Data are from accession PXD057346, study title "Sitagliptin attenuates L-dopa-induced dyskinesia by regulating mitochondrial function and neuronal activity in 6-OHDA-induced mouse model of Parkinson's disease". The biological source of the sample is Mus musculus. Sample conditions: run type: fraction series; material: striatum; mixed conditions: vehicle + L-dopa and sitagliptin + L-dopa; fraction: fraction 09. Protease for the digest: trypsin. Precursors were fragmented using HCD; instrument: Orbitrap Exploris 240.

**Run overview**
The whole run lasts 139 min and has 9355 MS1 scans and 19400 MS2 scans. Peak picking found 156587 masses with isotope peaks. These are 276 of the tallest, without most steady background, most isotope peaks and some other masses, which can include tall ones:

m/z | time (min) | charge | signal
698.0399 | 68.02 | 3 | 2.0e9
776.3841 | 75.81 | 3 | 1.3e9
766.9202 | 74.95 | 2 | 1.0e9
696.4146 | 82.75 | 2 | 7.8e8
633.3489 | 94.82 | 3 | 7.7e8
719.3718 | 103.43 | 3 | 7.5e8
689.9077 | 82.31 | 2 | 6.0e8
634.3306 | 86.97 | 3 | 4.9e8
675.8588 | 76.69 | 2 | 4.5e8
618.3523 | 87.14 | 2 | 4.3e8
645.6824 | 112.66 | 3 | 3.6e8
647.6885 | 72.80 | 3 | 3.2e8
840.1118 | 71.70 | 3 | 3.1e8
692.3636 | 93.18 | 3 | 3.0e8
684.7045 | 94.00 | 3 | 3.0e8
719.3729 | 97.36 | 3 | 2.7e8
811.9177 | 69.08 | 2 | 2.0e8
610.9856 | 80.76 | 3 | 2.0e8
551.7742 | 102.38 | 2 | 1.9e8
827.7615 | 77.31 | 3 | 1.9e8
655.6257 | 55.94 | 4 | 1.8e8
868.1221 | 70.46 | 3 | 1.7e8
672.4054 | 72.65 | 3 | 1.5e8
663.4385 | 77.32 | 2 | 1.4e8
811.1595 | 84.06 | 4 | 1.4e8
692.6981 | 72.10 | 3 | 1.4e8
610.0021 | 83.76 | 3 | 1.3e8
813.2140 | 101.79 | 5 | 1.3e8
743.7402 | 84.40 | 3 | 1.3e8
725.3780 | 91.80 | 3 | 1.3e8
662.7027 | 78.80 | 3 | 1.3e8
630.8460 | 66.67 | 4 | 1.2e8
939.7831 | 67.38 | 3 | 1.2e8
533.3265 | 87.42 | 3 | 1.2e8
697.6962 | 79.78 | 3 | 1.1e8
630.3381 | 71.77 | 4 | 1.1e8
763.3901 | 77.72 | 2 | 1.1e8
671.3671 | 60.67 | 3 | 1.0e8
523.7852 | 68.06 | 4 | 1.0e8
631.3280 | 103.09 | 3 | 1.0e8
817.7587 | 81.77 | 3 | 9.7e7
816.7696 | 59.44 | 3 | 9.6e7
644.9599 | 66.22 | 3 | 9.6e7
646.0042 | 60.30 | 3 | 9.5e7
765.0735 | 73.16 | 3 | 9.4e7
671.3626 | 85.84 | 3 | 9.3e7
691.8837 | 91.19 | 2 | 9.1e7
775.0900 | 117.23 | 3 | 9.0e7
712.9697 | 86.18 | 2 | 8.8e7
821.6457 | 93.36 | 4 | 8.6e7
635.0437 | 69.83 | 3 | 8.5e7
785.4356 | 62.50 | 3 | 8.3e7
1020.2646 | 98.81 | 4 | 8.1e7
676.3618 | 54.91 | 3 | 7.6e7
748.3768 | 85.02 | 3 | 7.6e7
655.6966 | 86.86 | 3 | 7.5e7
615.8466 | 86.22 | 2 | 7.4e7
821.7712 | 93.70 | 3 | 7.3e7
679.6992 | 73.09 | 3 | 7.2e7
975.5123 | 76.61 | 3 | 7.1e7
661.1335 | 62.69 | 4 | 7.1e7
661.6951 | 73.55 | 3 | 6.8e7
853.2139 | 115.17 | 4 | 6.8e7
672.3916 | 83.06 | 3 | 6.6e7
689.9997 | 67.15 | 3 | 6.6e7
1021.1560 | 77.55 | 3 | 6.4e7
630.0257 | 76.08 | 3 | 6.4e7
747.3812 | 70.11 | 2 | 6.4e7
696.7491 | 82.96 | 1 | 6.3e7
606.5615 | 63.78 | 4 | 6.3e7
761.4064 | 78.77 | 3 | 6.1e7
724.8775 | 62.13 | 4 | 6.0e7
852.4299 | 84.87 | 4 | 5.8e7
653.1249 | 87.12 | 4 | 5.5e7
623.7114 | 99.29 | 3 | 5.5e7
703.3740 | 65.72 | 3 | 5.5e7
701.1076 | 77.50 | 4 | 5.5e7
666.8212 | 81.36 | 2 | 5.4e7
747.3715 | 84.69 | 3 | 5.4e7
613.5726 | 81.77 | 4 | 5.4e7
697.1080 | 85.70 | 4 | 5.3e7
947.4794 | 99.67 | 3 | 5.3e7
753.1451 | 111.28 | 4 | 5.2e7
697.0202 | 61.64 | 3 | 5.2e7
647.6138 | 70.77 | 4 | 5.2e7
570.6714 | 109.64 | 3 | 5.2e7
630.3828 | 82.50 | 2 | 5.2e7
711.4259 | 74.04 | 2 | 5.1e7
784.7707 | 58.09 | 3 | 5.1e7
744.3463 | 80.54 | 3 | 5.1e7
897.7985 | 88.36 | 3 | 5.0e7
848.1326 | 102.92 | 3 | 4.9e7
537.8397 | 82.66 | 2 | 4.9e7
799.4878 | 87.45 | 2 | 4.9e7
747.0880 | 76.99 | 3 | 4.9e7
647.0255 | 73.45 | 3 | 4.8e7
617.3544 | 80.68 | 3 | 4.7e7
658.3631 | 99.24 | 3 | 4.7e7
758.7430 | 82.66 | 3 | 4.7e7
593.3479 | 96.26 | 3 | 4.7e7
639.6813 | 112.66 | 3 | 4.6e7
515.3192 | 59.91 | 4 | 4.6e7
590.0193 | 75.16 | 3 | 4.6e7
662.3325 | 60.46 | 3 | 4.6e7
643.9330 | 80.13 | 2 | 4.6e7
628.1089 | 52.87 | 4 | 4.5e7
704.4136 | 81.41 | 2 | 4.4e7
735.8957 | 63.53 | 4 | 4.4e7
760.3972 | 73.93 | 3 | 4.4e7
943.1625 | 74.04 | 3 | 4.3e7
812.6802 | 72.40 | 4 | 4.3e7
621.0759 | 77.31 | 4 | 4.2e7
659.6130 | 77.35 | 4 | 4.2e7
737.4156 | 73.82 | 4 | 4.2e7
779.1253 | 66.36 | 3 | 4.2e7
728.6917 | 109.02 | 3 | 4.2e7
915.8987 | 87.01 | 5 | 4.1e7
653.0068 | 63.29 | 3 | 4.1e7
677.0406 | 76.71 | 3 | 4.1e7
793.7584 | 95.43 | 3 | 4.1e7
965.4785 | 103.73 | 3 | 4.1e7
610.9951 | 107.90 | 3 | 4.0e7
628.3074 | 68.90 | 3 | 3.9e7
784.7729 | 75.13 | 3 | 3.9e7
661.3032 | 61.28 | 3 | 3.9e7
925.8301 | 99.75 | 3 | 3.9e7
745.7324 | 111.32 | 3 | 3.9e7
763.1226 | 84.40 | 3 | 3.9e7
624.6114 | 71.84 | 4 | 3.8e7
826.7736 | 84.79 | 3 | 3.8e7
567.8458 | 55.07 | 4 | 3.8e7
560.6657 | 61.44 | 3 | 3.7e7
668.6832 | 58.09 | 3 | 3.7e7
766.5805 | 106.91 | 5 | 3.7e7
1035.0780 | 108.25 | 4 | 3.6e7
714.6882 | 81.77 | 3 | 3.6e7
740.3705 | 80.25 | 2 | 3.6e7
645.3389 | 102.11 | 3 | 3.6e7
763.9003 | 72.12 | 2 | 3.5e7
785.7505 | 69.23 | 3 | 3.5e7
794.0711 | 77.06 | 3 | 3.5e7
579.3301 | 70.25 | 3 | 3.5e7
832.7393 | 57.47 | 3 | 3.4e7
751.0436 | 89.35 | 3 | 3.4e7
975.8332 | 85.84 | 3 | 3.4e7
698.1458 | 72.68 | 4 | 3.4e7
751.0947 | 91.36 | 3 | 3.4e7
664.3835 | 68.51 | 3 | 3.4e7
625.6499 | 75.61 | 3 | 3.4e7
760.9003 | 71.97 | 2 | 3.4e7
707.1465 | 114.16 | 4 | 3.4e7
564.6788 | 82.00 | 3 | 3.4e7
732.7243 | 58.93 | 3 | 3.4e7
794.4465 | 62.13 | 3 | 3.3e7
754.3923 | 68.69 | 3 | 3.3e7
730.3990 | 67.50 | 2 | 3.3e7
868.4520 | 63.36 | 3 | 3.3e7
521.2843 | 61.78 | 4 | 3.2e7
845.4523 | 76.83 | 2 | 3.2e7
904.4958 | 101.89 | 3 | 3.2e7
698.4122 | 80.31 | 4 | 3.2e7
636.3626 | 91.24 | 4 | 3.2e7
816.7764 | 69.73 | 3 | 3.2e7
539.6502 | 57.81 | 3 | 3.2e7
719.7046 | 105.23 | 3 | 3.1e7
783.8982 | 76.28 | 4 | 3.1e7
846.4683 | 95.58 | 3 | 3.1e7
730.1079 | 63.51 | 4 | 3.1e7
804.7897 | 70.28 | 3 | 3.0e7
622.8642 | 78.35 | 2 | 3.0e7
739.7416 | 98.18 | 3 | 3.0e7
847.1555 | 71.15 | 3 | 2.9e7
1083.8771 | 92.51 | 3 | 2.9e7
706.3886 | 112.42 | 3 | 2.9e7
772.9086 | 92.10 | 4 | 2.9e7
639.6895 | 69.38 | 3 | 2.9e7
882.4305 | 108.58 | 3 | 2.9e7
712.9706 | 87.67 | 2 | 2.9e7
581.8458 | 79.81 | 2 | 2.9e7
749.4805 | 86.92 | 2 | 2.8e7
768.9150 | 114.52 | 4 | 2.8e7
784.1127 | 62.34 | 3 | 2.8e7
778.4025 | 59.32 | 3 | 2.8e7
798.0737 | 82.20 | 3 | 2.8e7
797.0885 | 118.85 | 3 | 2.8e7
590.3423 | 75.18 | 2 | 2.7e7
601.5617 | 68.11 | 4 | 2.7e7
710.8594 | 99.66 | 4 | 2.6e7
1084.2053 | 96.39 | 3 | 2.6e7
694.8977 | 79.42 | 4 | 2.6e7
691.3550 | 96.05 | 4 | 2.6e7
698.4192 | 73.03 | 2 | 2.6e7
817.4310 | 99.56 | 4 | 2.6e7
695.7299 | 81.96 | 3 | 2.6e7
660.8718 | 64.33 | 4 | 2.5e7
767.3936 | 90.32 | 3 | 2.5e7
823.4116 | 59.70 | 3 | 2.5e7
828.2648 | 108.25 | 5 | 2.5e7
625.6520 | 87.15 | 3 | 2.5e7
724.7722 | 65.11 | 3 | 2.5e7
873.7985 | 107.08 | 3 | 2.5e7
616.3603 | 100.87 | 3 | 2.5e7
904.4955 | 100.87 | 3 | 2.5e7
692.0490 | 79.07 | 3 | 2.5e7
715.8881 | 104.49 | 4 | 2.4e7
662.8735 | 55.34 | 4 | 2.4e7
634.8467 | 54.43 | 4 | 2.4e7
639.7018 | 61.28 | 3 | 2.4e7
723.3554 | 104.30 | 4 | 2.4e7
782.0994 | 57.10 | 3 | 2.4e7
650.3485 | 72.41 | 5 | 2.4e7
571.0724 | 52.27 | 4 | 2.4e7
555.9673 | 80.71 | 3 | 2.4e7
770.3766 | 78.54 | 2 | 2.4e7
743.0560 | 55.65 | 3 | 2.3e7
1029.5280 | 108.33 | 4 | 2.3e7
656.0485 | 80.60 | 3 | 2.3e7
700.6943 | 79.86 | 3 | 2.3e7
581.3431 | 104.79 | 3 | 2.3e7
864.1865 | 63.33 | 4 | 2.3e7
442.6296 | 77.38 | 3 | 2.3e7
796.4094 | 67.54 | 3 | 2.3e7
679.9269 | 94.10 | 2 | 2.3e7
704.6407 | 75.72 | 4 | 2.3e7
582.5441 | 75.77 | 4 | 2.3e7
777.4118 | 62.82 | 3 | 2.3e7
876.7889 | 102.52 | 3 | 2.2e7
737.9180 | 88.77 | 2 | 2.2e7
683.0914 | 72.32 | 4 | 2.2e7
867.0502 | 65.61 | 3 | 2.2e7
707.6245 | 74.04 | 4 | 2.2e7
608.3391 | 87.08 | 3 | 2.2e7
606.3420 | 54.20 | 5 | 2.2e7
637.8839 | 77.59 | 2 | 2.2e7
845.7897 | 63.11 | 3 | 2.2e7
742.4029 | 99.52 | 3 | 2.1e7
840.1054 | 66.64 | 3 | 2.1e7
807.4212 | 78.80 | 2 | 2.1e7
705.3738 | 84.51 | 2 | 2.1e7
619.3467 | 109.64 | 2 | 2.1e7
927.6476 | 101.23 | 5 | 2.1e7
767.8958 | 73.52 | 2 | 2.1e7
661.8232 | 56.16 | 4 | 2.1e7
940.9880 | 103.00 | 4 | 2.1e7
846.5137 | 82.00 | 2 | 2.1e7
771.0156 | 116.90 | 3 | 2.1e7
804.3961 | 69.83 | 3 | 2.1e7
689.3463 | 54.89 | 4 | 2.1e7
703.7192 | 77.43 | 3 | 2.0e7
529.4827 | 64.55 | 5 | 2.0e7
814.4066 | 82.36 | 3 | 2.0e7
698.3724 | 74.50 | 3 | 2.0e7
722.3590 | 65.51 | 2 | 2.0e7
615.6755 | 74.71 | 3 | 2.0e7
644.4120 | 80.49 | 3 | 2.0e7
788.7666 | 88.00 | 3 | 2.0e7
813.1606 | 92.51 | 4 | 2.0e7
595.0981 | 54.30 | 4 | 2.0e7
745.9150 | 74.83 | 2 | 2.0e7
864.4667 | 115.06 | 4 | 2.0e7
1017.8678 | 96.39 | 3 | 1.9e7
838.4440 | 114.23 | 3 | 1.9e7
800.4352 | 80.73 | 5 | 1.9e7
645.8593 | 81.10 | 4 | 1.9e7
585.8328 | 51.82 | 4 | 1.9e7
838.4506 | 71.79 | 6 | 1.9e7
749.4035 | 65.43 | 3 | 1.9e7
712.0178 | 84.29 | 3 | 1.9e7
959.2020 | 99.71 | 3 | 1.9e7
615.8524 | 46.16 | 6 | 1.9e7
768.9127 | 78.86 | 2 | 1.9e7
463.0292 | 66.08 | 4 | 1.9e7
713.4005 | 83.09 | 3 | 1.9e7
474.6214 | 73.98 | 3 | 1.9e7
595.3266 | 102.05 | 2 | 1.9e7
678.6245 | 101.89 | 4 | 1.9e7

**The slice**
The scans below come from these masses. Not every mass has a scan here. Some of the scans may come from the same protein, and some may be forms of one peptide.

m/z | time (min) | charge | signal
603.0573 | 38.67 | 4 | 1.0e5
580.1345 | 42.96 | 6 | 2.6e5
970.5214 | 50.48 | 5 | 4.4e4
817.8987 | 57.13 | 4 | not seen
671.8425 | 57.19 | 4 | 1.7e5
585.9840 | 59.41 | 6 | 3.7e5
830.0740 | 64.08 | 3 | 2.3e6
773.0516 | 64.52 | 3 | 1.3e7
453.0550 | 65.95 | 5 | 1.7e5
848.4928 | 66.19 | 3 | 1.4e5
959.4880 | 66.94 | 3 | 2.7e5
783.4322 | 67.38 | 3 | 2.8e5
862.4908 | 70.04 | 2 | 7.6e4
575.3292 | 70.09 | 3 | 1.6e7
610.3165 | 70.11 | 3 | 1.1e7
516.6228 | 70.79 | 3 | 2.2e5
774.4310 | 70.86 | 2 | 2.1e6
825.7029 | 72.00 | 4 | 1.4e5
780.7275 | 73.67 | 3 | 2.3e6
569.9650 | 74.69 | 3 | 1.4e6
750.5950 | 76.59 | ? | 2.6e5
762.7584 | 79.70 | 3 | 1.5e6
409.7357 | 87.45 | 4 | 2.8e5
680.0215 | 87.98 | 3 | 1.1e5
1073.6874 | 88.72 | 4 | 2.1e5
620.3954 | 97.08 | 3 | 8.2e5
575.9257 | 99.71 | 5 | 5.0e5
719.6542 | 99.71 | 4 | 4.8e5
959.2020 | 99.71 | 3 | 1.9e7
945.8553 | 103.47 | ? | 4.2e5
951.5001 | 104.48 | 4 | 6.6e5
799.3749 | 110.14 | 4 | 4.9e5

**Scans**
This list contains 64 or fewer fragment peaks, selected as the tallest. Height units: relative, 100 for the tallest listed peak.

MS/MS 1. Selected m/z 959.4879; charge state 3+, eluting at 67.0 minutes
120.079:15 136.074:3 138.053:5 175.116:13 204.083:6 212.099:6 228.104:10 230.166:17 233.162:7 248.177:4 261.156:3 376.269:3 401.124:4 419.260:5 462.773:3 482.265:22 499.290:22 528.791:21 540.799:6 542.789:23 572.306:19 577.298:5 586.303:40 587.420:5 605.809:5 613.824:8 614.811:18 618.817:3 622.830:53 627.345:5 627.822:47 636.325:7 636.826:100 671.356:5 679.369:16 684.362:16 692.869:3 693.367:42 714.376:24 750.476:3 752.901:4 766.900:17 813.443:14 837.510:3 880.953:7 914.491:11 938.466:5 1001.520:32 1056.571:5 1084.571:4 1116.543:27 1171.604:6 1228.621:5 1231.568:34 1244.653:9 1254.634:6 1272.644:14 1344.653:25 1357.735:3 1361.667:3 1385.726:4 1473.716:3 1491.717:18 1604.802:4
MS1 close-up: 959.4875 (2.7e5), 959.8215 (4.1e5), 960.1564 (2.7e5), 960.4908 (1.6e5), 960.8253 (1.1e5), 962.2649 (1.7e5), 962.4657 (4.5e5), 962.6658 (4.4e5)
ID: [TMT6plex]-K[TMT6plex]YSSC[Carbamidomethyl]STIFLDDSTVSQPNLR (confidence 0.99)
Fragment ions:
  120.079 Imm-F
  136.074 Imm-Y
  175.116 y1+
  212.099 internal PN
  230.166 whole tag
  233.162 internal IF-CO
  261.156 internal IF
  419.260 b3++
  462.773 b4++
  482.265 y4-NH3+
  499.290 y4+
  542.789 b5++
  577.298 b6-H2O++
  586.303 b6++
  587.420 b1+
  627.345 y5+
  627.822 b7-H2O++
  636.826 b7++
  684.362 b8-H2O++
  693.367 b8++
  714.376 y6+
  750.476 b2+
  766.900 b9++
  813.443 y7+
  837.510 b3+
  880.953 b11++
  914.491 y8+
  938.466 b12++
  1001.520 y9+
  1056.571 a5+
  1084.571 b5+
  1116.543 y10+
  1171.604 b6+
  1231.568 y11+
  1244.653 a7+
  1254.634 b7-H2O+
  1272.644 b7+
  1344.653 y12+
  1357.735 a8+
  1385.726 b8+
  1473.716 y13-H2O+
  1491.717 y13+
  1604.802 y14+

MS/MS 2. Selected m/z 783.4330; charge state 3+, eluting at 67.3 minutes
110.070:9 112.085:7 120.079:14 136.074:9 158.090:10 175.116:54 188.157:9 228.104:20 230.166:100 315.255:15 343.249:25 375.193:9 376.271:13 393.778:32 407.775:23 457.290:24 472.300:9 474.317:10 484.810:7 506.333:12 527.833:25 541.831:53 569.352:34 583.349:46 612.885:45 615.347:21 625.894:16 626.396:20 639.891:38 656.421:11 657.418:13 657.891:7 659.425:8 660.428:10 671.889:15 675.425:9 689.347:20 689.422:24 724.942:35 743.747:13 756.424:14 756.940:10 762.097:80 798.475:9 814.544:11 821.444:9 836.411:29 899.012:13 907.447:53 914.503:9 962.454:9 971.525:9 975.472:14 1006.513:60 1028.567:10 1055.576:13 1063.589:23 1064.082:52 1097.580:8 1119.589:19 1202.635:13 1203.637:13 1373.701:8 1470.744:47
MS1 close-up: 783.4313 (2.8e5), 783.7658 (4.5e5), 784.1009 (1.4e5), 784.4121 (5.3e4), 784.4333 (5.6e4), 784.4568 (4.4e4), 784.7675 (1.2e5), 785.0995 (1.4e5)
ID: [TMT6plex]-INK[TMT6plex]PGNM[Oxidation]IVAFSNLAER (confidence 0.99)
Fragment ions:
  112.085 Imm-R-NH3
  120.079 Imm-F
  158.090 y1-NH3+
  175.116 y1+
  230.166 whole tag
  315.255 a1+
  343.249 b1+
  375.193 y3+
  407.775 b3++
  457.290 b2+
  484.810 b5++
  541.831 b6++
  569.352 internal NK[TMT6plex]P
  615.347 b7++
  671.889 b8++
  689.347 y6+
  756.940 b10++
  762.097 p-CH4SO+++
  814.544 b3+
  836.411 y7+
  907.447 y8+
  1006.513 y9+
  1119.589 y10+
  1202.635 y11-CH4SO+
  1203.637 y11-CH4SO+ 13C
  1373.701 y13-CH4SO+
  1470.744 y14-CH4SO+

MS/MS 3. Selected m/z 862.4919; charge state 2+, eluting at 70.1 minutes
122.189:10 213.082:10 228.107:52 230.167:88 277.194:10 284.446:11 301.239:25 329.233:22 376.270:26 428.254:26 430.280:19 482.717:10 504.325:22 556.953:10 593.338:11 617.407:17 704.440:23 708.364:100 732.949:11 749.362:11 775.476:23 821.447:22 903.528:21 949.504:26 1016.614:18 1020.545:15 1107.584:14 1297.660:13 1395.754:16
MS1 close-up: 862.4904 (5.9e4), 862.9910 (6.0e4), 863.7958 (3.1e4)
ID: [TMT6plex]-VTYDIQASLQK[TMT6plex] (confidence 0.99)
Fragment ions:
  230.167 whole tag
  301.239 a1+
  329.233 b1+
  376.270 y1+
  430.280 b2+
  504.325 y2+
  593.338 b3+
  617.407 y3+
  704.440 y4+
  708.364 b4+
  775.476 y5+
  821.447 b5+
  903.528 y6+
  949.504 b6+
  1016.614 y7+
  1020.545 b7+
  1395.754 y10+

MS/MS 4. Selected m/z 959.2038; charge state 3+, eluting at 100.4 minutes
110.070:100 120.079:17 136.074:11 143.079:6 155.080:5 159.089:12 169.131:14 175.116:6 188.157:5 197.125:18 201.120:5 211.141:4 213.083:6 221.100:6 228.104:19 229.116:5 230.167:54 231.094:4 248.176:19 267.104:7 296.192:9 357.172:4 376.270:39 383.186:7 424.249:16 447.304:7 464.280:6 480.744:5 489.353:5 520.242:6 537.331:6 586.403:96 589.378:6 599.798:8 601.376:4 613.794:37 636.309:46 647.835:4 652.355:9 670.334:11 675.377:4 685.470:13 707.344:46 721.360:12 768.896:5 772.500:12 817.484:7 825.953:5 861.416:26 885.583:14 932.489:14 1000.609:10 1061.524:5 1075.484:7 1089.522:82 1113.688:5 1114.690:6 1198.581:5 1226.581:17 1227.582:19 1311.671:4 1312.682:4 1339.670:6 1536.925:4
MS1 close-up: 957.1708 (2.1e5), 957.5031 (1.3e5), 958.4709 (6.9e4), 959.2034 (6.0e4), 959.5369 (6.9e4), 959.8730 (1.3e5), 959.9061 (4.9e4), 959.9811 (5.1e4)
ID: [TMT6plex]-YQDAPGVEHIPVVQIDLSVPLK[TMT6plex] (confidence 0.99)
Fragment ions:
  110.070 Imm-H
  136.074 Imm-Y
  155.080 internal PG
  169.131 internal PV-CO
  197.125 internal PV
  201.120 internal LS
  211.141 internal IP
  229.116 internal VE
  230.167 whole tag
  267.104 internal EH
  296.192 internal PVV
  357.172 internal QID
  376.270 y1+
  383.186 internal PGVE
  424.249 internal PVVQ
  489.353 y2+
  520.242 internal PGVEH
  537.331 internal PVVQI
  586.403 y3+
  613.794 b9++
  636.309 b3+
  652.355 internal PVVQID
  670.334 b10++
  685.470 y4+
  707.344 b4+
  772.500 y5+
  861.416 b6+
  885.583 y6+
  1000.609 y7+
  1061.524 a8+
  1089.522 b8+
  1113.688 y8+
  1114.690 y8+ 13C
  1198.581 a9+
  1226.581 b9+
  1227.582 b9+ 13C
  1311.671 a10+
  1312.682 a10+ 13C
  1339.670 b10+
  1536.925 y12+

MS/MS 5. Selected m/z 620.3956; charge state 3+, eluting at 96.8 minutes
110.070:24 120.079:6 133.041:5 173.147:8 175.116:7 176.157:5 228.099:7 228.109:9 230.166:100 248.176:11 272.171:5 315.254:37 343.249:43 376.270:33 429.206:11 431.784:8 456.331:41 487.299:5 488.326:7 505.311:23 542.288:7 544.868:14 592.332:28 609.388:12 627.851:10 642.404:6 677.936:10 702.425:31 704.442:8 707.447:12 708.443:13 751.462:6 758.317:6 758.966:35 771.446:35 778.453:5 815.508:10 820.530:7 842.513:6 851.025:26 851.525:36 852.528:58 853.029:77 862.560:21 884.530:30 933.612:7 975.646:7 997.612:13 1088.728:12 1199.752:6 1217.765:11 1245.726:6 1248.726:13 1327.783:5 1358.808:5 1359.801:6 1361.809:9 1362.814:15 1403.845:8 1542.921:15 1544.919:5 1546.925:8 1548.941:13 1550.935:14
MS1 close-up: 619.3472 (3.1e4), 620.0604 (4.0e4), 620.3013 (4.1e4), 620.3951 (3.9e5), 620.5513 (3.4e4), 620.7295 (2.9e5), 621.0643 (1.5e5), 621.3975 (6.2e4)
ID: [TMT6plex]-IIWELIK[TMT6plex]EK[TMT6plex] (confidence 0.99)
Fragment ions:
  230.166 whole tag
  315.254 a1+
  343.249 b1+
  376.270 y1+
  429.206 internal IWE
  431.784 y3++
  456.331 b2+
  487.299 y2-H2O+
  488.326 y4++
  505.311 y2+
  542.288 internal IWEL
  544.868 y5++
  609.388 y6++
  642.404 b3+
  677.936 b7++
  702.425 y7++
  758.966 y8++
  771.446 b4+
  862.560 y3+
  884.530 b5+
  975.646 y4+
  997.612 b6+
  1088.728 y5+
  1199.752 y6-H2O+
  1217.765 y6+
  1403.845 y7+

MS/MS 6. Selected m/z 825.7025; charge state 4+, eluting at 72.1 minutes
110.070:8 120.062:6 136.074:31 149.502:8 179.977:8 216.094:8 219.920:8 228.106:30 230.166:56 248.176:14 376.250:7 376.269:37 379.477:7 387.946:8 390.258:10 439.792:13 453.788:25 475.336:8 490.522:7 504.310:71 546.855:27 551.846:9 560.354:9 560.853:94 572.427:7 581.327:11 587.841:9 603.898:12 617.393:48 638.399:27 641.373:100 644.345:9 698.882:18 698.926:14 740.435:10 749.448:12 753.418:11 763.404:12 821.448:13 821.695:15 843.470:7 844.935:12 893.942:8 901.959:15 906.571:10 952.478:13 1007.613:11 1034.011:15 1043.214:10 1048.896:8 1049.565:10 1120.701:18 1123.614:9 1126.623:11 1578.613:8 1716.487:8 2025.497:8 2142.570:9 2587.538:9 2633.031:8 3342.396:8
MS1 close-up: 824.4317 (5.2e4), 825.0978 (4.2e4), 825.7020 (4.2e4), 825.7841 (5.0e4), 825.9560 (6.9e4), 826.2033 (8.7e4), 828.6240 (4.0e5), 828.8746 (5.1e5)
ID: [TMT6plex]-GK[TMT6plex]YVTLIYTNYEN[Deamidated]GK[TMT6plex]NDYVK[TMT6plex] (confidence 0.98)
Fragment ions:
  136.074 Imm-Y
  216.094 internal TN
  230.166 whole tag
  376.269 y1+
  453.788 b4++
  475.336 y2+
  504.310 b5++
  551.846 b6-H2O++
  560.853 b6++
  617.393 b7++
  638.399 y3+
  641.373 y7++
  644.345 internal N[Deamidated]GK[TMT6plex]N
  698.882 y8++
  698.926 b8++
  740.435 b9-H2O++
  749.448 b9++
  753.418 y4+
  763.404 y9++
  821.448 p-NH3++++
  821.695 p-NH3++++ 13C
  844.935 y10++
  901.959 y11++
  906.571 b4+
  952.478 y12++
  1007.613 b5+
  1034.011 y13++
  1120.701 b6+

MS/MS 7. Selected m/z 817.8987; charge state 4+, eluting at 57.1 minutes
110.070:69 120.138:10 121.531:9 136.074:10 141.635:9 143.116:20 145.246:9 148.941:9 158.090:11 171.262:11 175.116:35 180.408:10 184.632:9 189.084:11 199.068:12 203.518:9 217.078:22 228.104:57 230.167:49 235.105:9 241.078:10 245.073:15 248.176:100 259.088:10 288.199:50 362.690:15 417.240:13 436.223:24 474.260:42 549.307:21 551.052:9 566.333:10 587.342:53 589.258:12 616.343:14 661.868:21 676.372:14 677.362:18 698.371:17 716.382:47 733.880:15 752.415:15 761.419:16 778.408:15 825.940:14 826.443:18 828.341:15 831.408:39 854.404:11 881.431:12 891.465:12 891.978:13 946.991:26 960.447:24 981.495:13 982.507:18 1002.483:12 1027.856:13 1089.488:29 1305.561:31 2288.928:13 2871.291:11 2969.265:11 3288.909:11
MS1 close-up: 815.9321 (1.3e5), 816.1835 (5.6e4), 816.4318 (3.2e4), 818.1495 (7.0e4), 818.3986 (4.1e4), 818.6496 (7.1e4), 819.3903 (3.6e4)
ID: [TMT6plex]-AVQHLQTISNLSENQASEEEDELGELR (confidence 0.99)
Fragment ions:
  110.070 Imm-H
  158.090 y1-NH3+
  175.116 y1+
  189.084 internal SE-CO
  199.068 internal SE-H2O
  217.078 internal SE
  230.167 whole tag
  241.078 internal EE-H2O
  245.073 internal ED
  259.088 internal EE
  288.199 y2+
  417.240 y3+
  474.260 y4+
  587.342 y5+
  698.371 y6-H2O+
  716.382 y6+
  752.415 b12-H2O++
  761.419 b12++
  825.940 b13++
  826.443 b13++ 13C
  831.408 y7+
  946.991 b15++
  960.447 y8+
  982.507 b16++
  1089.488 y9+
  1305.561 y11+

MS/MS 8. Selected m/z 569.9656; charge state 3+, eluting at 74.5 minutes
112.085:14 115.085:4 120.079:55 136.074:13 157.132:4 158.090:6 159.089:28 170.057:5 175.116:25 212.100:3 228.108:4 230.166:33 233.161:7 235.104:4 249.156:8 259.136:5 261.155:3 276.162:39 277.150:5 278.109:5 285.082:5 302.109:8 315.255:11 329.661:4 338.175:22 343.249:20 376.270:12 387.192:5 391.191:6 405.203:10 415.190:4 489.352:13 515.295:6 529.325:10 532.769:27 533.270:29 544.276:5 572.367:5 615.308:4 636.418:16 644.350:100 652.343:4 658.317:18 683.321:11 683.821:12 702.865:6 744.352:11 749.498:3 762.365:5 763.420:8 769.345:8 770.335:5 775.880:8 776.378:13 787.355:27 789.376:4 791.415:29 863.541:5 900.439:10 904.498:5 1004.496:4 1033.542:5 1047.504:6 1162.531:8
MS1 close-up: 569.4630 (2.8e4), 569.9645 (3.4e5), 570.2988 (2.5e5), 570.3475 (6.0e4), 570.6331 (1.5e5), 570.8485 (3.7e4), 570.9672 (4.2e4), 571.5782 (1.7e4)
ID: [TMT6plex]-LWDFIENRETR (confidence 0.99)
Fragment ions:
  112.085 Imm-R-NH3
  120.079 Imm-F
  158.090 y1-NH3+
  159.089 Imm-W
  175.116 y1+
  230.166 whole tag
  233.161 internal FI-CO
  259.136 y2-NH3+
  261.155 internal FI
  276.162 y2+
  302.109 internal WD
  315.255 a1+
  329.661 y5-NH3++
  338.175 y5++
  343.249 b1+
  387.192 y3-H2O+
  405.203 y3+
  529.325 b2+
  532.769 y8++
  533.270 y8++ 13C
  544.276 y4-NH3+
  644.350 b3+
  652.343 b8++
  658.317 y5-NH3+
  683.321 y10++
  683.821 y10++ 13C
  763.420 a4+
  787.355 y6-NH3+
  791.415 b4+
  900.439 y7-NH3+
  904.498 b5+
  1033.542 b6+
  1047.504 y8-NH3+
  1162.531 y9-NH3+

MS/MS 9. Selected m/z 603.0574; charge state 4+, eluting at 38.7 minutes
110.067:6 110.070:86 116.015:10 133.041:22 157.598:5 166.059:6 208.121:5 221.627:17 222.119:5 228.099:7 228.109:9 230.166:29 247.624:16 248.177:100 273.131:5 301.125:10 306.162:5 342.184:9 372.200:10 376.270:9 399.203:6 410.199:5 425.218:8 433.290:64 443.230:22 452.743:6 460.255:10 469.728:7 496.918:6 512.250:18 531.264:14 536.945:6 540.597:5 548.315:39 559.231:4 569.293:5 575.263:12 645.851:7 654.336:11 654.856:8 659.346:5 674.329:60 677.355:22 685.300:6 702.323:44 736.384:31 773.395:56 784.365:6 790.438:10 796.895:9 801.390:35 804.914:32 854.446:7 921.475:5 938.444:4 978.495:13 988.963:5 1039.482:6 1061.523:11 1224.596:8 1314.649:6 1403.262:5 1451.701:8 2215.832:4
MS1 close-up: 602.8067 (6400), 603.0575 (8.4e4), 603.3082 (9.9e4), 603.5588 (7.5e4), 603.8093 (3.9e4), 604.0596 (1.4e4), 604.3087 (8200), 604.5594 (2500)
ID: [TMT6plex]-RGQTC[Carbamidomethyl]VVHYTGMLEDGK[TMT6plex] (confidence 0.90)
Fragment ions:
  110.070 Imm-H
  133.041 Imm-C(cam)
  230.166 whole tag
  376.270 y1+
  433.290 y2+
  496.918 b11+++
  531.264 y8-H2O++
  540.597 b12+++
  548.315 y3+
  659.346 y4-H2O+
  677.355 y4+
  790.438 y5+
  801.390 b12-H2O++
  921.475 y6+
  978.495 y7+
  988.963 b15++
  1061.523 y8-H2O+
  1224.596 y9-H2O+

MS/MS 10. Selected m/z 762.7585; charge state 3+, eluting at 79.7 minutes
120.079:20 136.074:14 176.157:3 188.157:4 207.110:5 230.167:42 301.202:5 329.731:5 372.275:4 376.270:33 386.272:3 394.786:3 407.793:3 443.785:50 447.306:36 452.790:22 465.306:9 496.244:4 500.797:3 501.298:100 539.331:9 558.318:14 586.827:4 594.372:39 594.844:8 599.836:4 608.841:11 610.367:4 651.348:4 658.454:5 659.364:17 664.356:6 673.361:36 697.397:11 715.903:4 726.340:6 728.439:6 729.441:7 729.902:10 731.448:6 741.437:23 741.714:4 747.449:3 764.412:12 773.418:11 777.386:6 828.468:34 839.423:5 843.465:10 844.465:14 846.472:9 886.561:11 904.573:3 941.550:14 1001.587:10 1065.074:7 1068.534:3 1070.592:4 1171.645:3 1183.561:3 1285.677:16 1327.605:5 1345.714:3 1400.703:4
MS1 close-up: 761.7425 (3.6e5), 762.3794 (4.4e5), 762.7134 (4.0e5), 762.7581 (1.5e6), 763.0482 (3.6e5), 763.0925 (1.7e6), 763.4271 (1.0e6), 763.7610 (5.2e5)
ID: [TMT6plex]-AK[TMT6plex]LDN[Deamidated]NTELSFFAK[TMT6plex] (confidence 0.99)
Fragment ions:
  120.079 Imm-F
  230.167 whole tag
  301.202 b1+
  329.731 b2++
  376.270 y1+
  386.272 b3++
  443.785 b4++
  447.306 y2+
  501.298 b5++
  558.318 b6++
  594.372 y3+
  599.836 b7-H2O++
  608.841 b7++
  658.454 b2+
  664.356 b8-H2O++
  673.361 b8++
  729.902 b9++
  741.437 y4+
  764.412 b10-H2O++
  773.418 b10++
  828.468 y5+
  886.561 b4+
  941.550 y6+
  1001.587 b5+
  1070.592 y7+
  1171.645 y8+
  1285.677 y9+
  1345.714 b8+
  1400.703 y10+

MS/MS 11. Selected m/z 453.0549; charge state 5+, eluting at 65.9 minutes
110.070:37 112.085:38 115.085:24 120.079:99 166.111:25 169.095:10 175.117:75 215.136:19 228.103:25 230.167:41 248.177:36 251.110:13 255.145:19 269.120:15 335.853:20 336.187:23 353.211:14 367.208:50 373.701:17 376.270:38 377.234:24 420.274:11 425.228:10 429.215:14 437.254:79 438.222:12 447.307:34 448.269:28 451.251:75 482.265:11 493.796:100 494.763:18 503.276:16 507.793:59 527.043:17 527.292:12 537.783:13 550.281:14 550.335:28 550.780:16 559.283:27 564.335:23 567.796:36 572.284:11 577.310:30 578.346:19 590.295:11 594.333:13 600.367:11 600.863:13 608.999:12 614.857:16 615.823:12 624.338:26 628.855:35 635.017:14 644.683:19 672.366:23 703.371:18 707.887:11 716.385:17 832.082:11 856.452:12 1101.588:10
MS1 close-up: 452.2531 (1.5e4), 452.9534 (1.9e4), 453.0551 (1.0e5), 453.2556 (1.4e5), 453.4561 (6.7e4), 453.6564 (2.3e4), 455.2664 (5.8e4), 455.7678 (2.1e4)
ID: [TMT6plex]-FAERPALLELERFERR (confidence 0.99)
Fragment ions:
  112.085 Imm-R-NH3
  120.079 Imm-F
  166.111 y2++
  169.095 internal PA
  175.117 y1+
  230.167 whole tag
  255.145 y5+++
  335.853 y7+++
  336.187 y7+++ 13C
  367.208 b4++
  373.701 y5-NH3++
  377.234 b1+
  420.274 a2+
  438.222 y6-NH3++
  448.269 b2+
  451.251 b6++
  494.763 y7-NH3++
  503.276 y7++
  507.793 b7++
  559.283 y8-NH3++
  564.335 b8++
  567.796 y8++
  577.310 b3+
  590.295 y4-NH3+
  615.823 y9-NH3++
  624.338 y9++
  628.855 b9++
  672.366 y10-NH3++
  707.887 y11-NH3++
  716.385 b4-NH3+

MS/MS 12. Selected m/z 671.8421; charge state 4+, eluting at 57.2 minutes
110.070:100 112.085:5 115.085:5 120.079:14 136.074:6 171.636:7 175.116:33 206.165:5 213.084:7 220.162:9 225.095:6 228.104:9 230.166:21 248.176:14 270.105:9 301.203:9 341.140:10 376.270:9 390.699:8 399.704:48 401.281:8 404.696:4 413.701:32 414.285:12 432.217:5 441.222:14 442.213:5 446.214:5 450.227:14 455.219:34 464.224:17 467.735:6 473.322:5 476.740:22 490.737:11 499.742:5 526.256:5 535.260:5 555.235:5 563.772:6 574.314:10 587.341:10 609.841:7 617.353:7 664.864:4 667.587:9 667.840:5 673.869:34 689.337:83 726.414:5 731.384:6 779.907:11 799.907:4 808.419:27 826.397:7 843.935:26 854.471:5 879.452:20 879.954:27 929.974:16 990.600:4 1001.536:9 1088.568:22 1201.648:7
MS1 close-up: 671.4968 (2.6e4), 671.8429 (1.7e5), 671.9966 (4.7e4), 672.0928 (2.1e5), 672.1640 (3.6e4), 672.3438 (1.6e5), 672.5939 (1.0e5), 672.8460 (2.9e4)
ID: [TMT6plex]-ALC[Carbamidomethyl]DHTAAGPDQLSFQRGELLR (confidence 0.99)
Fragment ions:
  110.070 Imm-H
  112.085 Imm-R-NH3
  120.079 Imm-F
  175.116 y1+
  213.084 internal PD
  230.166 whole tag
  270.105 internal GPD
  301.203 b1+
  341.140 internal PDQ
  401.281 y3+
  404.696 b5-H2O++
  413.701 b5++
  414.285 b2+
  455.219 b6-H2O++
  464.224 b6++
  490.737 b7-H2O++
  499.742 b7++
  526.256 b8-H2O++
  535.260 b8++
  563.772 b9++
  574.314 b3+
  587.341 y5+
  609.841 y10++
  664.864 y11-H2O++
  667.587 p-NH3++++
  667.840 p-NH3++++ 13C
  673.869 y11++
  689.337 b4+
  726.414 y6-NH3+
  731.384 y12++
  779.907 y13++
  799.907 y14-NH3++
  808.419 y14++
  826.397 b5+
  843.935 y15++
  854.471 y7-NH3+
  879.452 y16++
  879.954 y16++ 13C
  929.974 y17++
  1001.536 y8-NH3+
  1088.568 y9-NH3+
  1201.648 y10-NH3+

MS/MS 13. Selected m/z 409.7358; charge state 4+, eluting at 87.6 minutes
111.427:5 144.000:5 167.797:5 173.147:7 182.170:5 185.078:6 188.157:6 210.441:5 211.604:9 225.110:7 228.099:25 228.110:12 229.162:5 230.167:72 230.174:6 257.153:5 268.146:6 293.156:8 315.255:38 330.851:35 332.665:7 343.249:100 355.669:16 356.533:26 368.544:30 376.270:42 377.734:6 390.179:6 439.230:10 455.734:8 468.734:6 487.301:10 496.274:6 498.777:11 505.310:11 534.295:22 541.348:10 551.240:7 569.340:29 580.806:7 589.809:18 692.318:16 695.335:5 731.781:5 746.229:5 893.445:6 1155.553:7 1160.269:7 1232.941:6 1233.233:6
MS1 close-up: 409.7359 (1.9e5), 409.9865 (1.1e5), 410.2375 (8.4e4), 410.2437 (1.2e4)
ID: unknown

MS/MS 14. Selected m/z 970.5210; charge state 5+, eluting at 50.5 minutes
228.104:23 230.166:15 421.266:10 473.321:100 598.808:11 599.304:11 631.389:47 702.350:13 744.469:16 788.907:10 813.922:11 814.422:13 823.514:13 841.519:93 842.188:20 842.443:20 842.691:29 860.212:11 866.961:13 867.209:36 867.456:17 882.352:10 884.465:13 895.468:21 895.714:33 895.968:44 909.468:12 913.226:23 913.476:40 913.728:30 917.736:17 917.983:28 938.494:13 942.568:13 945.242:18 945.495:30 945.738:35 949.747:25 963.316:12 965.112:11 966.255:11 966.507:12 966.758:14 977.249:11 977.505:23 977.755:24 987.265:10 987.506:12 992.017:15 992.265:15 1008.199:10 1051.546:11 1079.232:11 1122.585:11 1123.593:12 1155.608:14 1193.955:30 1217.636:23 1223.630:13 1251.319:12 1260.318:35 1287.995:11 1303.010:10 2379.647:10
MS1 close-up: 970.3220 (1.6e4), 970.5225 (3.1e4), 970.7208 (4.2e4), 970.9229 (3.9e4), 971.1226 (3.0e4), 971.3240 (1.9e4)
ID: [TMT6plex]-ENSAAPSPGRPQSASPAK[TMT6plex]EEQK[TMT6plex]SETLVNAQQTPLGTPK[TMT6plex] selected as M+1 (confidence 0.85)
Fragment ions:
  230.166 whole tag
  421.266 y6++
  473.321 y2+
  598.808 b10++
  599.304 b10++ 13C
  631.389 y4+
  702.350 b5+
  744.469 y5+
  823.514 y6-H2O+
  841.519 y6+
  942.568 y7+
  1008.199 b23+++
  1122.585 b26+++
  1155.608 b27+++

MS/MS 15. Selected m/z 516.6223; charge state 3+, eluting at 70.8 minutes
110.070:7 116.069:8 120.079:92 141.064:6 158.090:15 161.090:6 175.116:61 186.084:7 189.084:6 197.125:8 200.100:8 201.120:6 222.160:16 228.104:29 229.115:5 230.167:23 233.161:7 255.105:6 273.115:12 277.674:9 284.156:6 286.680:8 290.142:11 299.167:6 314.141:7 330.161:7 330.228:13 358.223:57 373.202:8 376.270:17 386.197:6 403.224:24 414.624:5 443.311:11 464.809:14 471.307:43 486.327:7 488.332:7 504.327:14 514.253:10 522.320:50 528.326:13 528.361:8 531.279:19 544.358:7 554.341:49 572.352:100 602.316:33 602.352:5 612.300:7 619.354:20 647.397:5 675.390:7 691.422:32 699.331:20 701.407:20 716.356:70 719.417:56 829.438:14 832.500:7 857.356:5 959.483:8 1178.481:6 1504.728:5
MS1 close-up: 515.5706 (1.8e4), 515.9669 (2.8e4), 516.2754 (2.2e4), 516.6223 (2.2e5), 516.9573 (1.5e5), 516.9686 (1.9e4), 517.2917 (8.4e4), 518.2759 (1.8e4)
ID: [TMT6plex]-QITFLNAQIDR (confidence 0.99)
Fragment ions:
  120.079 Imm-F
  158.090 y1-NH3+
  175.116 y1+
  186.084 internal NA
  200.100 internal AQ
  201.120 internal ID-CO
  229.115 internal ID
  230.167 whole tag
  273.115 y2-NH3+
  290.142 y2+
  299.167 internal LNA
  314.141 internal NAQ
  330.228 a1+
  358.223 b1+
  386.197 y3-NH3+
  403.224 y3+
  443.311 a2+
  471.307 b2+
  514.253 y4-NH3+
  531.279 y4+
  544.358 a3+
  554.341 b3-H2O+
  572.352 b3+
  602.316 y5+
  691.422 a4+
  699.331 y6-NH3+
  701.407 b4-H2O+
  716.356 y6+
  719.417 b4+
  829.438 y7+
  832.500 b5+
  959.483 y8-NH3+

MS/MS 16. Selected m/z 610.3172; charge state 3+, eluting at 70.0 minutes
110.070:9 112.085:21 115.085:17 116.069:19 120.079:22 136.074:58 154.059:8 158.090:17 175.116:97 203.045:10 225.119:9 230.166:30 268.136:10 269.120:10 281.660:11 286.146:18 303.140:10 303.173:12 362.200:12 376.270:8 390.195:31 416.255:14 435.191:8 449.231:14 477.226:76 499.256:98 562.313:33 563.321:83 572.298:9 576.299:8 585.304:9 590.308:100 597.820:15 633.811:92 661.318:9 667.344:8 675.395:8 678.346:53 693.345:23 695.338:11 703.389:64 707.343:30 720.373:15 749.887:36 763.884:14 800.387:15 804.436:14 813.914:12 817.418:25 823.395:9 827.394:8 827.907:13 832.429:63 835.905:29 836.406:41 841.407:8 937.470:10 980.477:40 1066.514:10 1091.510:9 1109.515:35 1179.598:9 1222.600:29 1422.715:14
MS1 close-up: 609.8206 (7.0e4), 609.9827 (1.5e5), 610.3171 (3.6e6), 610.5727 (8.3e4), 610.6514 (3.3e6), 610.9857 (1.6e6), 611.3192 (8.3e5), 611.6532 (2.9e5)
ID: [TMT6plex]-C[Carbamidomethyl]SILEYRDFLQR (confidence 0.99)
Fragment ions:
  112.085 Imm-R-NH3
  120.079 Imm-F
  136.074 Imm-Y
  158.090 y1-NH3+
  175.116 y1+
  230.166 whole tag
  286.146 y2-NH3+
  303.173 y2+
  362.200 a1+
  390.195 b1+
  416.255 y3+
  435.191 internal YRD
  449.231 a2+
  477.226 b2+
  499.256 y7++
  562.313 a3+
  563.321 y4+
  572.298 b3-H2O+
  576.299 b7++
  590.308 b3+
  633.811 b8++
  661.318 y5-NH3+
  675.395 a4+
  678.346 y5+
  703.389 b4+
  707.343 b9++
  720.373 y11++
  763.884 b10++
  804.436 a5+
  817.418 y6-NH3+
  827.907 b11++
  832.429 b5+
  980.477 y7-NH3+
  1109.515 y8-NH3+
  1222.600 y9-NH3+
  1422.715 y11-NH3+

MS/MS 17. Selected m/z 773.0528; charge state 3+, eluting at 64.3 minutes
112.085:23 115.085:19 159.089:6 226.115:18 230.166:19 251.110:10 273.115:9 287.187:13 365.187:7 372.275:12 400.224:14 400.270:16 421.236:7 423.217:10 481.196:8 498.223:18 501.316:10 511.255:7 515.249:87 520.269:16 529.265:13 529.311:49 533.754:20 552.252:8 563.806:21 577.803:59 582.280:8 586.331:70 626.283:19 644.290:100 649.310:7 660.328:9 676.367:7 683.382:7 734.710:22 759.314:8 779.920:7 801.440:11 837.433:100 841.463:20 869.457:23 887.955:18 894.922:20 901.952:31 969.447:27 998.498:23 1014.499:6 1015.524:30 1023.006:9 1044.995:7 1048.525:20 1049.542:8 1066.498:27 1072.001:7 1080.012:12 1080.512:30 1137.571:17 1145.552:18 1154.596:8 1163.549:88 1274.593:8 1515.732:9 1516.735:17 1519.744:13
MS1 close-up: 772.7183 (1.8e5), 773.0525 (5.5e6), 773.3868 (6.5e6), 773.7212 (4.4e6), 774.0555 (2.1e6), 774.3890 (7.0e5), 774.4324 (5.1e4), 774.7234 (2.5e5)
ID: [TMT6plex]-GLEGPWERPPPLDEPQRD (confidence 0.99)
Fragment ions:
  112.085 Imm-R-NH3
  159.089 Imm-W
  226.115 internal PQ
  230.166 whole tag
  273.115 y2-NH3+
  287.187 b1+
  372.275 a2+
  400.270 b2+
  423.217 internal PPLD
  498.223 y4-NH3+
  501.316 a3+
  511.255 internal EPQR
  515.249 y4+
  520.269 internal PPPLD
  529.311 b3+
  533.754 y9++
  577.803 b8++
  582.280 y10++
  586.331 b4+
  626.283 y5-H2O+
  644.290 y5+
  649.310 internal PPPLDE
  660.328 y11++
  683.382 b5+
  759.314 y6+
  779.920 b12++
  837.433 b13++
  841.463 a6+
  869.457 b6+
  894.922 y15++
  901.952 b14++
  969.447 y8+
  998.498 b7+
  1014.499 b16++
  1066.498 y9+
  1137.571 b8-NH3+
  1154.596 b8+
  1163.549 y10+

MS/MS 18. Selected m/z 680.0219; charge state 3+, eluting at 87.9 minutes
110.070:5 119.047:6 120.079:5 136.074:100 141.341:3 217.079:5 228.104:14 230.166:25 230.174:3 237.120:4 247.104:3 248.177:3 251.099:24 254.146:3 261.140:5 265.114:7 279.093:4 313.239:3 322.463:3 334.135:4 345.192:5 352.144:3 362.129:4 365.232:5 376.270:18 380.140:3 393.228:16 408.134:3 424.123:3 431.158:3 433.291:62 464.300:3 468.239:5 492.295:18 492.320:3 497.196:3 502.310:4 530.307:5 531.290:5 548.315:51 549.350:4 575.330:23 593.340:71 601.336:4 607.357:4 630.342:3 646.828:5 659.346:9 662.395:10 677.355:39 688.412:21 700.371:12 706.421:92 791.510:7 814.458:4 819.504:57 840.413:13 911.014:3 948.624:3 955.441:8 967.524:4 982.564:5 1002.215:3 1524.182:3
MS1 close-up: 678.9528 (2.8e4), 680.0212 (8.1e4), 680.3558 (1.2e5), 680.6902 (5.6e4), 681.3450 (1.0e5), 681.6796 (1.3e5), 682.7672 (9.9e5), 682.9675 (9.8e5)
ID: [TMT6plex]-YVTLIYTN[Deamidated]YEN[Deamidated]GK[TMT6plex] (confidence 0.99)
Fragment ions:
  136.074 Imm-Y
  217.079 internal TN[Deamidated]
  230.166 whole tag
  237.120 internal YT-CO
  247.104 internal YT-H2O
  251.099 internal N[Deamidated]Y-CO
  265.114 internal YT
  279.093 internal N[Deamidated]Y
  362.129 internal YTN[Deamidated]-H2O
  365.232 a1+
  376.270 y1+
  380.140 internal YTN[Deamidated]
  393.228 b1+
  408.134 internal N[Deamidated]YE
  433.291 y2+
  464.300 a2+
  492.295 b2+
  530.307 y3-H2O+
  531.290 y3-NH3+
  548.315 y3+
  575.330 b3-H2O+
  593.340 b3+
  659.346 y4-H2O+
  677.355 y4+
  688.412 b4-H2O+
  706.421 b4+
  791.510 a5+
  819.504 b5+
  840.413 y5+
  955.441 y6+
  982.564 b6+

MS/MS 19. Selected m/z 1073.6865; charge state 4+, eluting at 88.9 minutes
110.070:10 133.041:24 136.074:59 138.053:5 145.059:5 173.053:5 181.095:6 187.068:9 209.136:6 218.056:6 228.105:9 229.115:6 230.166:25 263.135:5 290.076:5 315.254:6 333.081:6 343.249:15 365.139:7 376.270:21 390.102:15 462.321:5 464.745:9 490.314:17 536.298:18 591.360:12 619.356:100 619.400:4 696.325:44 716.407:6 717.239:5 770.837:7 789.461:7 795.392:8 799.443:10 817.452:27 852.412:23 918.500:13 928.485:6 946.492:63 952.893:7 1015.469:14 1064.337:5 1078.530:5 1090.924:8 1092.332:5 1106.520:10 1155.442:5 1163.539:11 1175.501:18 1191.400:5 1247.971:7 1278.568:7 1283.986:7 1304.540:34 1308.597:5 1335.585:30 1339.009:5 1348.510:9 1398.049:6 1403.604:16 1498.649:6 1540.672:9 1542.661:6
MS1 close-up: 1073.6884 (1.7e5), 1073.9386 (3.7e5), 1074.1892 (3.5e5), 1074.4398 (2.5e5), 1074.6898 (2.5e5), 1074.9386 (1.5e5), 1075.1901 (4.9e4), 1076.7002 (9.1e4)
ID: [TMT6plex]-LFEPTEC[Carbamidomethyl]GN[Deamidated]GYVEAGEEC[Carbamidomethyl]DC[Carbamidomethyl]GFHVEC[Carbamidomethyl]YGVC[Carbamidomethyl]C[Carbamidomethyl]K[TMT6plex] (confidence 0.90)
Fragment ions:
  110.070 Imm-H
  133.041 Imm-C(cam)
  136.074 Imm-Y
  145.059 internal GN[Deamidated]-CO
  173.053 internal GN[Deamidated]
  187.068 internal GE
  218.056 internal C[Carbamidomethyl]G
  229.115 internal VE
  230.166 whole tag
  263.135 internal YV
  290.076 internal EC[Carbamidomethyl]
  315.254 a1+
  333.081 internal C[Carbamidomethyl]GN[Deamidated]
  343.249 b1+
  376.270 y1+
  390.102 internal C[Carbamidomethyl]GN[Deamidated]G
  462.321 a2+
  490.314 b2+
  536.298 y2+
  591.360 a3+
  619.356 b3+
  696.325 y3+
  716.407 b4+
  770.837 y10++
  789.461 a5+
  795.392 y4+
  799.443 b5-H2O+
  817.452 b5+
  852.412 y5+
  918.500 a6+
  928.485 b6-H2O+
  946.492 b6+
  952.893 y13++
  1015.469 y6+
  1078.530 a7+
  1106.520 b7+
  1163.539 b8+
  1175.501 y7+
  1247.971 y18++
  1278.568 b9+
  1304.540 y8+
  1335.585 b10+
  1339.009 y20-H2O++
  1403.604 y9+
  1498.649 b11+
  1540.672 y10+

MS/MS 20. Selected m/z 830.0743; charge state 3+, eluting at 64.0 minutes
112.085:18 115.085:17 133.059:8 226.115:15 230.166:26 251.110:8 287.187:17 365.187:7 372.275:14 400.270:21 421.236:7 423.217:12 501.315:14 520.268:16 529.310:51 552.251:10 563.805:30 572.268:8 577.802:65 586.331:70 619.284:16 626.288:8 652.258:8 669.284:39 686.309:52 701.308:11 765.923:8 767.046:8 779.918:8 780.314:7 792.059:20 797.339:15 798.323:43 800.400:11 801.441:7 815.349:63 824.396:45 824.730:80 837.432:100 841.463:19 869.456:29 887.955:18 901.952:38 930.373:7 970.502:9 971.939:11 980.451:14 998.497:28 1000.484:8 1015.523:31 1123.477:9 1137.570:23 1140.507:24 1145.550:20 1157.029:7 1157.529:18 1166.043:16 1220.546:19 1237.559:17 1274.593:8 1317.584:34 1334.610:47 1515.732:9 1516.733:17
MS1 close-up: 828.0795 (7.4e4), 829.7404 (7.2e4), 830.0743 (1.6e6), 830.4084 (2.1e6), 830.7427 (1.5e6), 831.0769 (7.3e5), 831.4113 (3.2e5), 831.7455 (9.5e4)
Compared with scan 17, this peptide measures about 171.06 Da heavier. Shared peaks include scan 17's b3+, b4+, b6+, b7+, b8++, b12++, b13++ and b14++. Moved by the same mass: scan 17's y4+ to 686.309 (y6+ here), y5+ to 815.349 (y7+ here), y6+ to 930.373 (y8+ here), y8+ to 1140.507 (y10+ here), y9+ to 1237.559 (y11+ here).
ID: [TMT6plex]-GLEGPWERPPPLDEPQRDGN (confidence 0.99)
Fragment ions:
  112.085 Imm-R-NH3
  133.059 y1+
  226.115 internal PQ
  230.166 whole tag
  287.187 b1+
  372.275 a2+
  400.270 b2+
  423.217 internal PPLD
  501.315 a3+
  520.268 internal PPPLD
  529.310 b3+
  577.802 b8++
  586.331 b4+
  619.284 y11++
  669.284 y6-NH3+
  686.309 y6+
  779.918 b12++
  797.339 y7-H2O+
  798.323 y7-NH3+
  815.349 y7+
  824.396 p-NH3+++
  824.730 p-NH3+++ 13C
  837.432 b13++
  841.463 a6+
  869.456 b6+
  901.952 b14++
  930.373 y8+
  970.502 a7+
  971.939 y17-NH3++
  980.451 y17++
  998.497 b7+
  1123.477 y10-NH3+
  1137.570 b8-NH3+
  1140.507 y10+
  1237.559 y11+
  1317.584 y12-NH3+
  1334.610 y12+

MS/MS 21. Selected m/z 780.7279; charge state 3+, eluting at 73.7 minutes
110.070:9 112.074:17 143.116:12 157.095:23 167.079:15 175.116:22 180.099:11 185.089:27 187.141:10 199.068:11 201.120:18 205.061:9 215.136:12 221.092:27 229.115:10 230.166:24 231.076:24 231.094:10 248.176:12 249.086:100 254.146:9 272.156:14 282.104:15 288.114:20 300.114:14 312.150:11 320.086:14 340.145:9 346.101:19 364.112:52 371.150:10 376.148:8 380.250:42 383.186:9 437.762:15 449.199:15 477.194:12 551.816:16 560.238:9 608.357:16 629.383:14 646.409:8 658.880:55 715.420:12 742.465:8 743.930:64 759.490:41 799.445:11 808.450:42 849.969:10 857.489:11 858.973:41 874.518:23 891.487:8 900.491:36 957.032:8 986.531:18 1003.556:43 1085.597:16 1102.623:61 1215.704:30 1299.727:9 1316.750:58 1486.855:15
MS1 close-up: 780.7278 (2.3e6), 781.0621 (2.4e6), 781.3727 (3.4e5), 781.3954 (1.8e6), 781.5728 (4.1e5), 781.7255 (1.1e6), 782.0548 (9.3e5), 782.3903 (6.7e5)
ID: none found

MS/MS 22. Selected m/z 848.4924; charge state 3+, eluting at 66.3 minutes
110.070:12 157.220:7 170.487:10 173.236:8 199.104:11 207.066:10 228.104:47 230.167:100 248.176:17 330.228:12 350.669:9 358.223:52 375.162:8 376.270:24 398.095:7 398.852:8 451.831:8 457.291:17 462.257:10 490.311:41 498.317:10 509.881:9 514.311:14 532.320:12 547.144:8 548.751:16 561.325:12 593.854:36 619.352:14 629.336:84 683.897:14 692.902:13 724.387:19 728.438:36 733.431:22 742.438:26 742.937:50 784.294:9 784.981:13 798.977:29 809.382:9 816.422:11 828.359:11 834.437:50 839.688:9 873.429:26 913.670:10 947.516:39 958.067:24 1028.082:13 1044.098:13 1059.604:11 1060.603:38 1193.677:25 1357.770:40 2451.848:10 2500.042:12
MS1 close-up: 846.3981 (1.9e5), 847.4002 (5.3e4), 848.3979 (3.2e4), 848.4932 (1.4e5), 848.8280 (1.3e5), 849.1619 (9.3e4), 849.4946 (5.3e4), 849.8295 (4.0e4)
ID: [TMT6plex]-QVGN[Deamidated]VTK[TMT6plex]PTVIISQEGGK[TMT6plex] (confidence 0.99)
Fragment ions:
  199.104 internal PT
  230.167 whole tag
  330.228 a1+
  358.223 b1+
  376.270 y1+
  457.291 b2+
  490.311 y3+
  514.311 b3+
  593.854 b7++
  619.352 y4+
  629.336 b4+
  683.897 b9-H2O++
  692.902 b9++
  733.431 b10-H2O++
  742.438 b10++
  798.977 b11++
  816.422 y6-H2O+
  834.437 y6+
  947.516 y7+
  958.067 y14++
  1044.098 y16++
  1060.603 y8+
  1357.770 y11+

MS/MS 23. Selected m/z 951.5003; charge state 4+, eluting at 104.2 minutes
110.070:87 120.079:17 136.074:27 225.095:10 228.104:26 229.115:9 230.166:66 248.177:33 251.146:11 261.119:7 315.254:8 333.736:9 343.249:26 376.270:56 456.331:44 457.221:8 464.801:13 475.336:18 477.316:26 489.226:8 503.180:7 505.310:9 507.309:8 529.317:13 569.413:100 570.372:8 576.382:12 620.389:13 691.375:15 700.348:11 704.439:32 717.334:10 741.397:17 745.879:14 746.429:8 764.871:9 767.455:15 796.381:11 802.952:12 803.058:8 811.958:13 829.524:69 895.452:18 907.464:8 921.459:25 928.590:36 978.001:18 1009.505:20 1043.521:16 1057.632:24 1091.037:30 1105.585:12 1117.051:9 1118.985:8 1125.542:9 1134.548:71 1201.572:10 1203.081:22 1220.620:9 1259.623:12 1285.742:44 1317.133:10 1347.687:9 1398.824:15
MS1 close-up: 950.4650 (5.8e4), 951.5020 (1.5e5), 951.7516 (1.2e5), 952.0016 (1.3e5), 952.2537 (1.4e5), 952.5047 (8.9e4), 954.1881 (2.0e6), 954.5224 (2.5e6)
ID: [TMT6plex]-LILPYVELDLHSYDLGIENRDATNDQVTK[TMT6plex] (confidence 0.99)
Fragment ions:
  110.070 Imm-H
  136.074 Imm-Y
  225.095 internal HS
  229.115 internal VE
  230.166 whole tag
  251.146 internal LH
  261.119 internal PY
  315.254 a1+
  343.249 b1+
  376.270 y1+
  456.331 b2+
  457.221 internal VELD
  477.316 y2+
  489.226 internal PYVE
  503.180 internal HSYD
  569.413 b3+
  576.382 y3+
  704.439 y4+
  717.334 internal PYVELD
  745.879 y11++
  802.952 b12-H2O++
  811.958 b12++
  829.524 b5+
  895.452 y14++
  928.590 b6+
  1009.505 y16++
  1057.632 b7+
  1091.037 y17++
  1105.585 y8+
  1125.542 y18-H2O++
  1134.548 y18++
  1203.081 y19++
  1220.620 y9+
  1259.623 y20++
  1285.742 b9+
  1317.133 y21++
  1398.824 b10+

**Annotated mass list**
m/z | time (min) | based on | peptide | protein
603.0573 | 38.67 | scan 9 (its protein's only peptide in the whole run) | [TMT6plex]-RGQTC[Carbamidomethyl]VVHYTGMLEDGK[TMT6plex] | Fkbp1a (rests on one peptide)
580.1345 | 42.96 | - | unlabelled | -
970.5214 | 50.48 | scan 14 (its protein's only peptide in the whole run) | [TMT6plex]-ENSAAPSPGRPQSASPAK[TMT6plex]EEQK[TMT6plex]SETLVNAQQTPLGTPK[TMT6plex] selected as M+1 | Palm (rests on one peptide)
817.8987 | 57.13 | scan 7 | [TMT6plex]-AVQHLQTISNLSENQASEEEDELGELR | Ppp1r1b
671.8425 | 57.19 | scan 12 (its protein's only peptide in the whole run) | [TMT6plex]-ALC[Carbamidomethyl]DHTAAGPDQLSFQRGELLR | Rusc1 (rests on one peptide)
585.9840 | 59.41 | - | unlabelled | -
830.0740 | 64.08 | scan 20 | [TMT6plex]-GLEGPWERPPPLDEPQRDGN | Ppp1r1b
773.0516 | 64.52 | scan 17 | [TMT6plex]-GLEGPWERPPPLDEPQRD | Ppp1r1b
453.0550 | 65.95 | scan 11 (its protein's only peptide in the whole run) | [TMT6plex]-FAERPALLELERFERR | Ppp1r12c (rests on one peptide)
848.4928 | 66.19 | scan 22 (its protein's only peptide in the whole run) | [TMT6plex]-QVGN[Deamidated]VTK[TMT6plex]PTVIISQEGGK[TMT6plex] | Fabp7 (rests on one peptide)
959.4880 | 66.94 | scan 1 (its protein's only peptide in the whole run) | [TMT6plex]-K[TMT6plex]YSSC[Carbamidomethyl]STIFLDDSTVSQPNLR | Ccnyl1 (rests on one peptide)
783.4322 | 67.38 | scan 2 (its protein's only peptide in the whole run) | [TMT6plex]-INK[TMT6plex]PGNM[Oxidation]IVAFSNLAER | Ube4a (rests on one peptide)
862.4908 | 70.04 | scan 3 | [TMT6plex]-VTYDIQASLQK[TMT6plex] | Ap3d1
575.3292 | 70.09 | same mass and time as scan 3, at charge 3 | [TMT6plex]-VTYDIQASLQK[TMT6plex] | Ap3d1
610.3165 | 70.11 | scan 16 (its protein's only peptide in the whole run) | [TMT6plex]-C[Carbamidomethyl]SILEYRDFLQR | Adam23 (rests on one peptide)
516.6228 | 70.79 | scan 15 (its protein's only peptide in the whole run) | [TMT6plex]-QITFLNAQIDR | Rgs6 (rests on one peptide)
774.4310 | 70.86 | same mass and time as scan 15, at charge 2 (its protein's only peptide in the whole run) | [TMT6plex]-QITFLNAQIDR | Rgs6 (rests on one peptide)
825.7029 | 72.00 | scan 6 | [TMT6plex]-GK[TMT6plex]YVTLIYTNYEN[Deamidated]GK[TMT6plex]NDYVK[TMT6plex] | Gstp1
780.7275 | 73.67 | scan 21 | unlabelled | -
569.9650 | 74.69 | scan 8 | [TMT6plex]-LWDFIENRETR | Mkrn2
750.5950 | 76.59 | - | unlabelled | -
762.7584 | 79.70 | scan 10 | [TMT6plex]-AK[TMT6plex]LDN[Deamidated]NTELSFFAK[TMT6plex] | Idh1
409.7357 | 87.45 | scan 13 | unlabelled | -
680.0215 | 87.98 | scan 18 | [TMT6plex]-YVTLIYTN[Deamidated]YEN[Deamidated]GK[TMT6plex] | Gstp1
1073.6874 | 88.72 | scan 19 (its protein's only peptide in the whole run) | [TMT6plex]-LFEPTEC[Carbamidomethyl]GN[Deamidated]GYVEAGEEC[Carbamidomethyl]DC[Carbamidomethyl]GFHVEC[Carbamidomethyl]YGVC[Carbamidomethyl]C[Carbamidomethyl]K[TMT6plex] | Adam23 (rests on one peptide)
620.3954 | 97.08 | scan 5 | [TMT6plex]-IIWELIK[TMT6plex]EK[TMT6plex] | Idh1
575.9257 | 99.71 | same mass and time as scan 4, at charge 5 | [TMT6plex]-YQDAPGVEHIPVVQIDLSVPLK[TMT6plex] | Ap3d1
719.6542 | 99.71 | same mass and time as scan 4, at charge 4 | [TMT6plex]-YQDAPGVEHIPVVQIDLSVPLK[TMT6plex] | Ap3d1
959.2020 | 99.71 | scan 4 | [TMT6plex]-YQDAPGVEHIPVVQIDLSVPLK[TMT6plex] | Ap3d1
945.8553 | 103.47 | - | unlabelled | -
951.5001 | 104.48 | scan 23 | [TMT6plex]-LILPYVELDLHSYDLGIENRDATNDQVTK[TMT6plex] | Idh1
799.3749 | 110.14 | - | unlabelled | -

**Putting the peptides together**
- Scans 3 and 4: 2 peptides of AP-3 complex subunit delta-1 (Ap3d1, O54774). These scans cover residues 693-714 and 979-989 of its 1199 residues.
- Scans 5, 10 and 23: 3 peptides of Isocitrate dehydrogenase [NADP] cytoplasmic (Idh1, O88844). These scans cover residues 21-58 and 344-357 of its 414 residues.
- Scans 6 and 18: 2 peptides of Glutathione S-transferase P 1 (Gstp1, P19157). These scans cover residues 102-121 of its 210 residues.
- Scans 7, 17 and 20: 3 peptides of Protein phosphatase 1 regulatory subunit 1B (Ppp1r1b, Q60829). These scans cover residues 81-107 and 151-170 of its 194 residues.
- Scans 16 and 19: 2 peptides of Disintegrin and metalloproteinase domain-containing protein 23 (Adam23, Q9R1V7). These scans cover residues 472-483 and 496-527 of its 829 residues.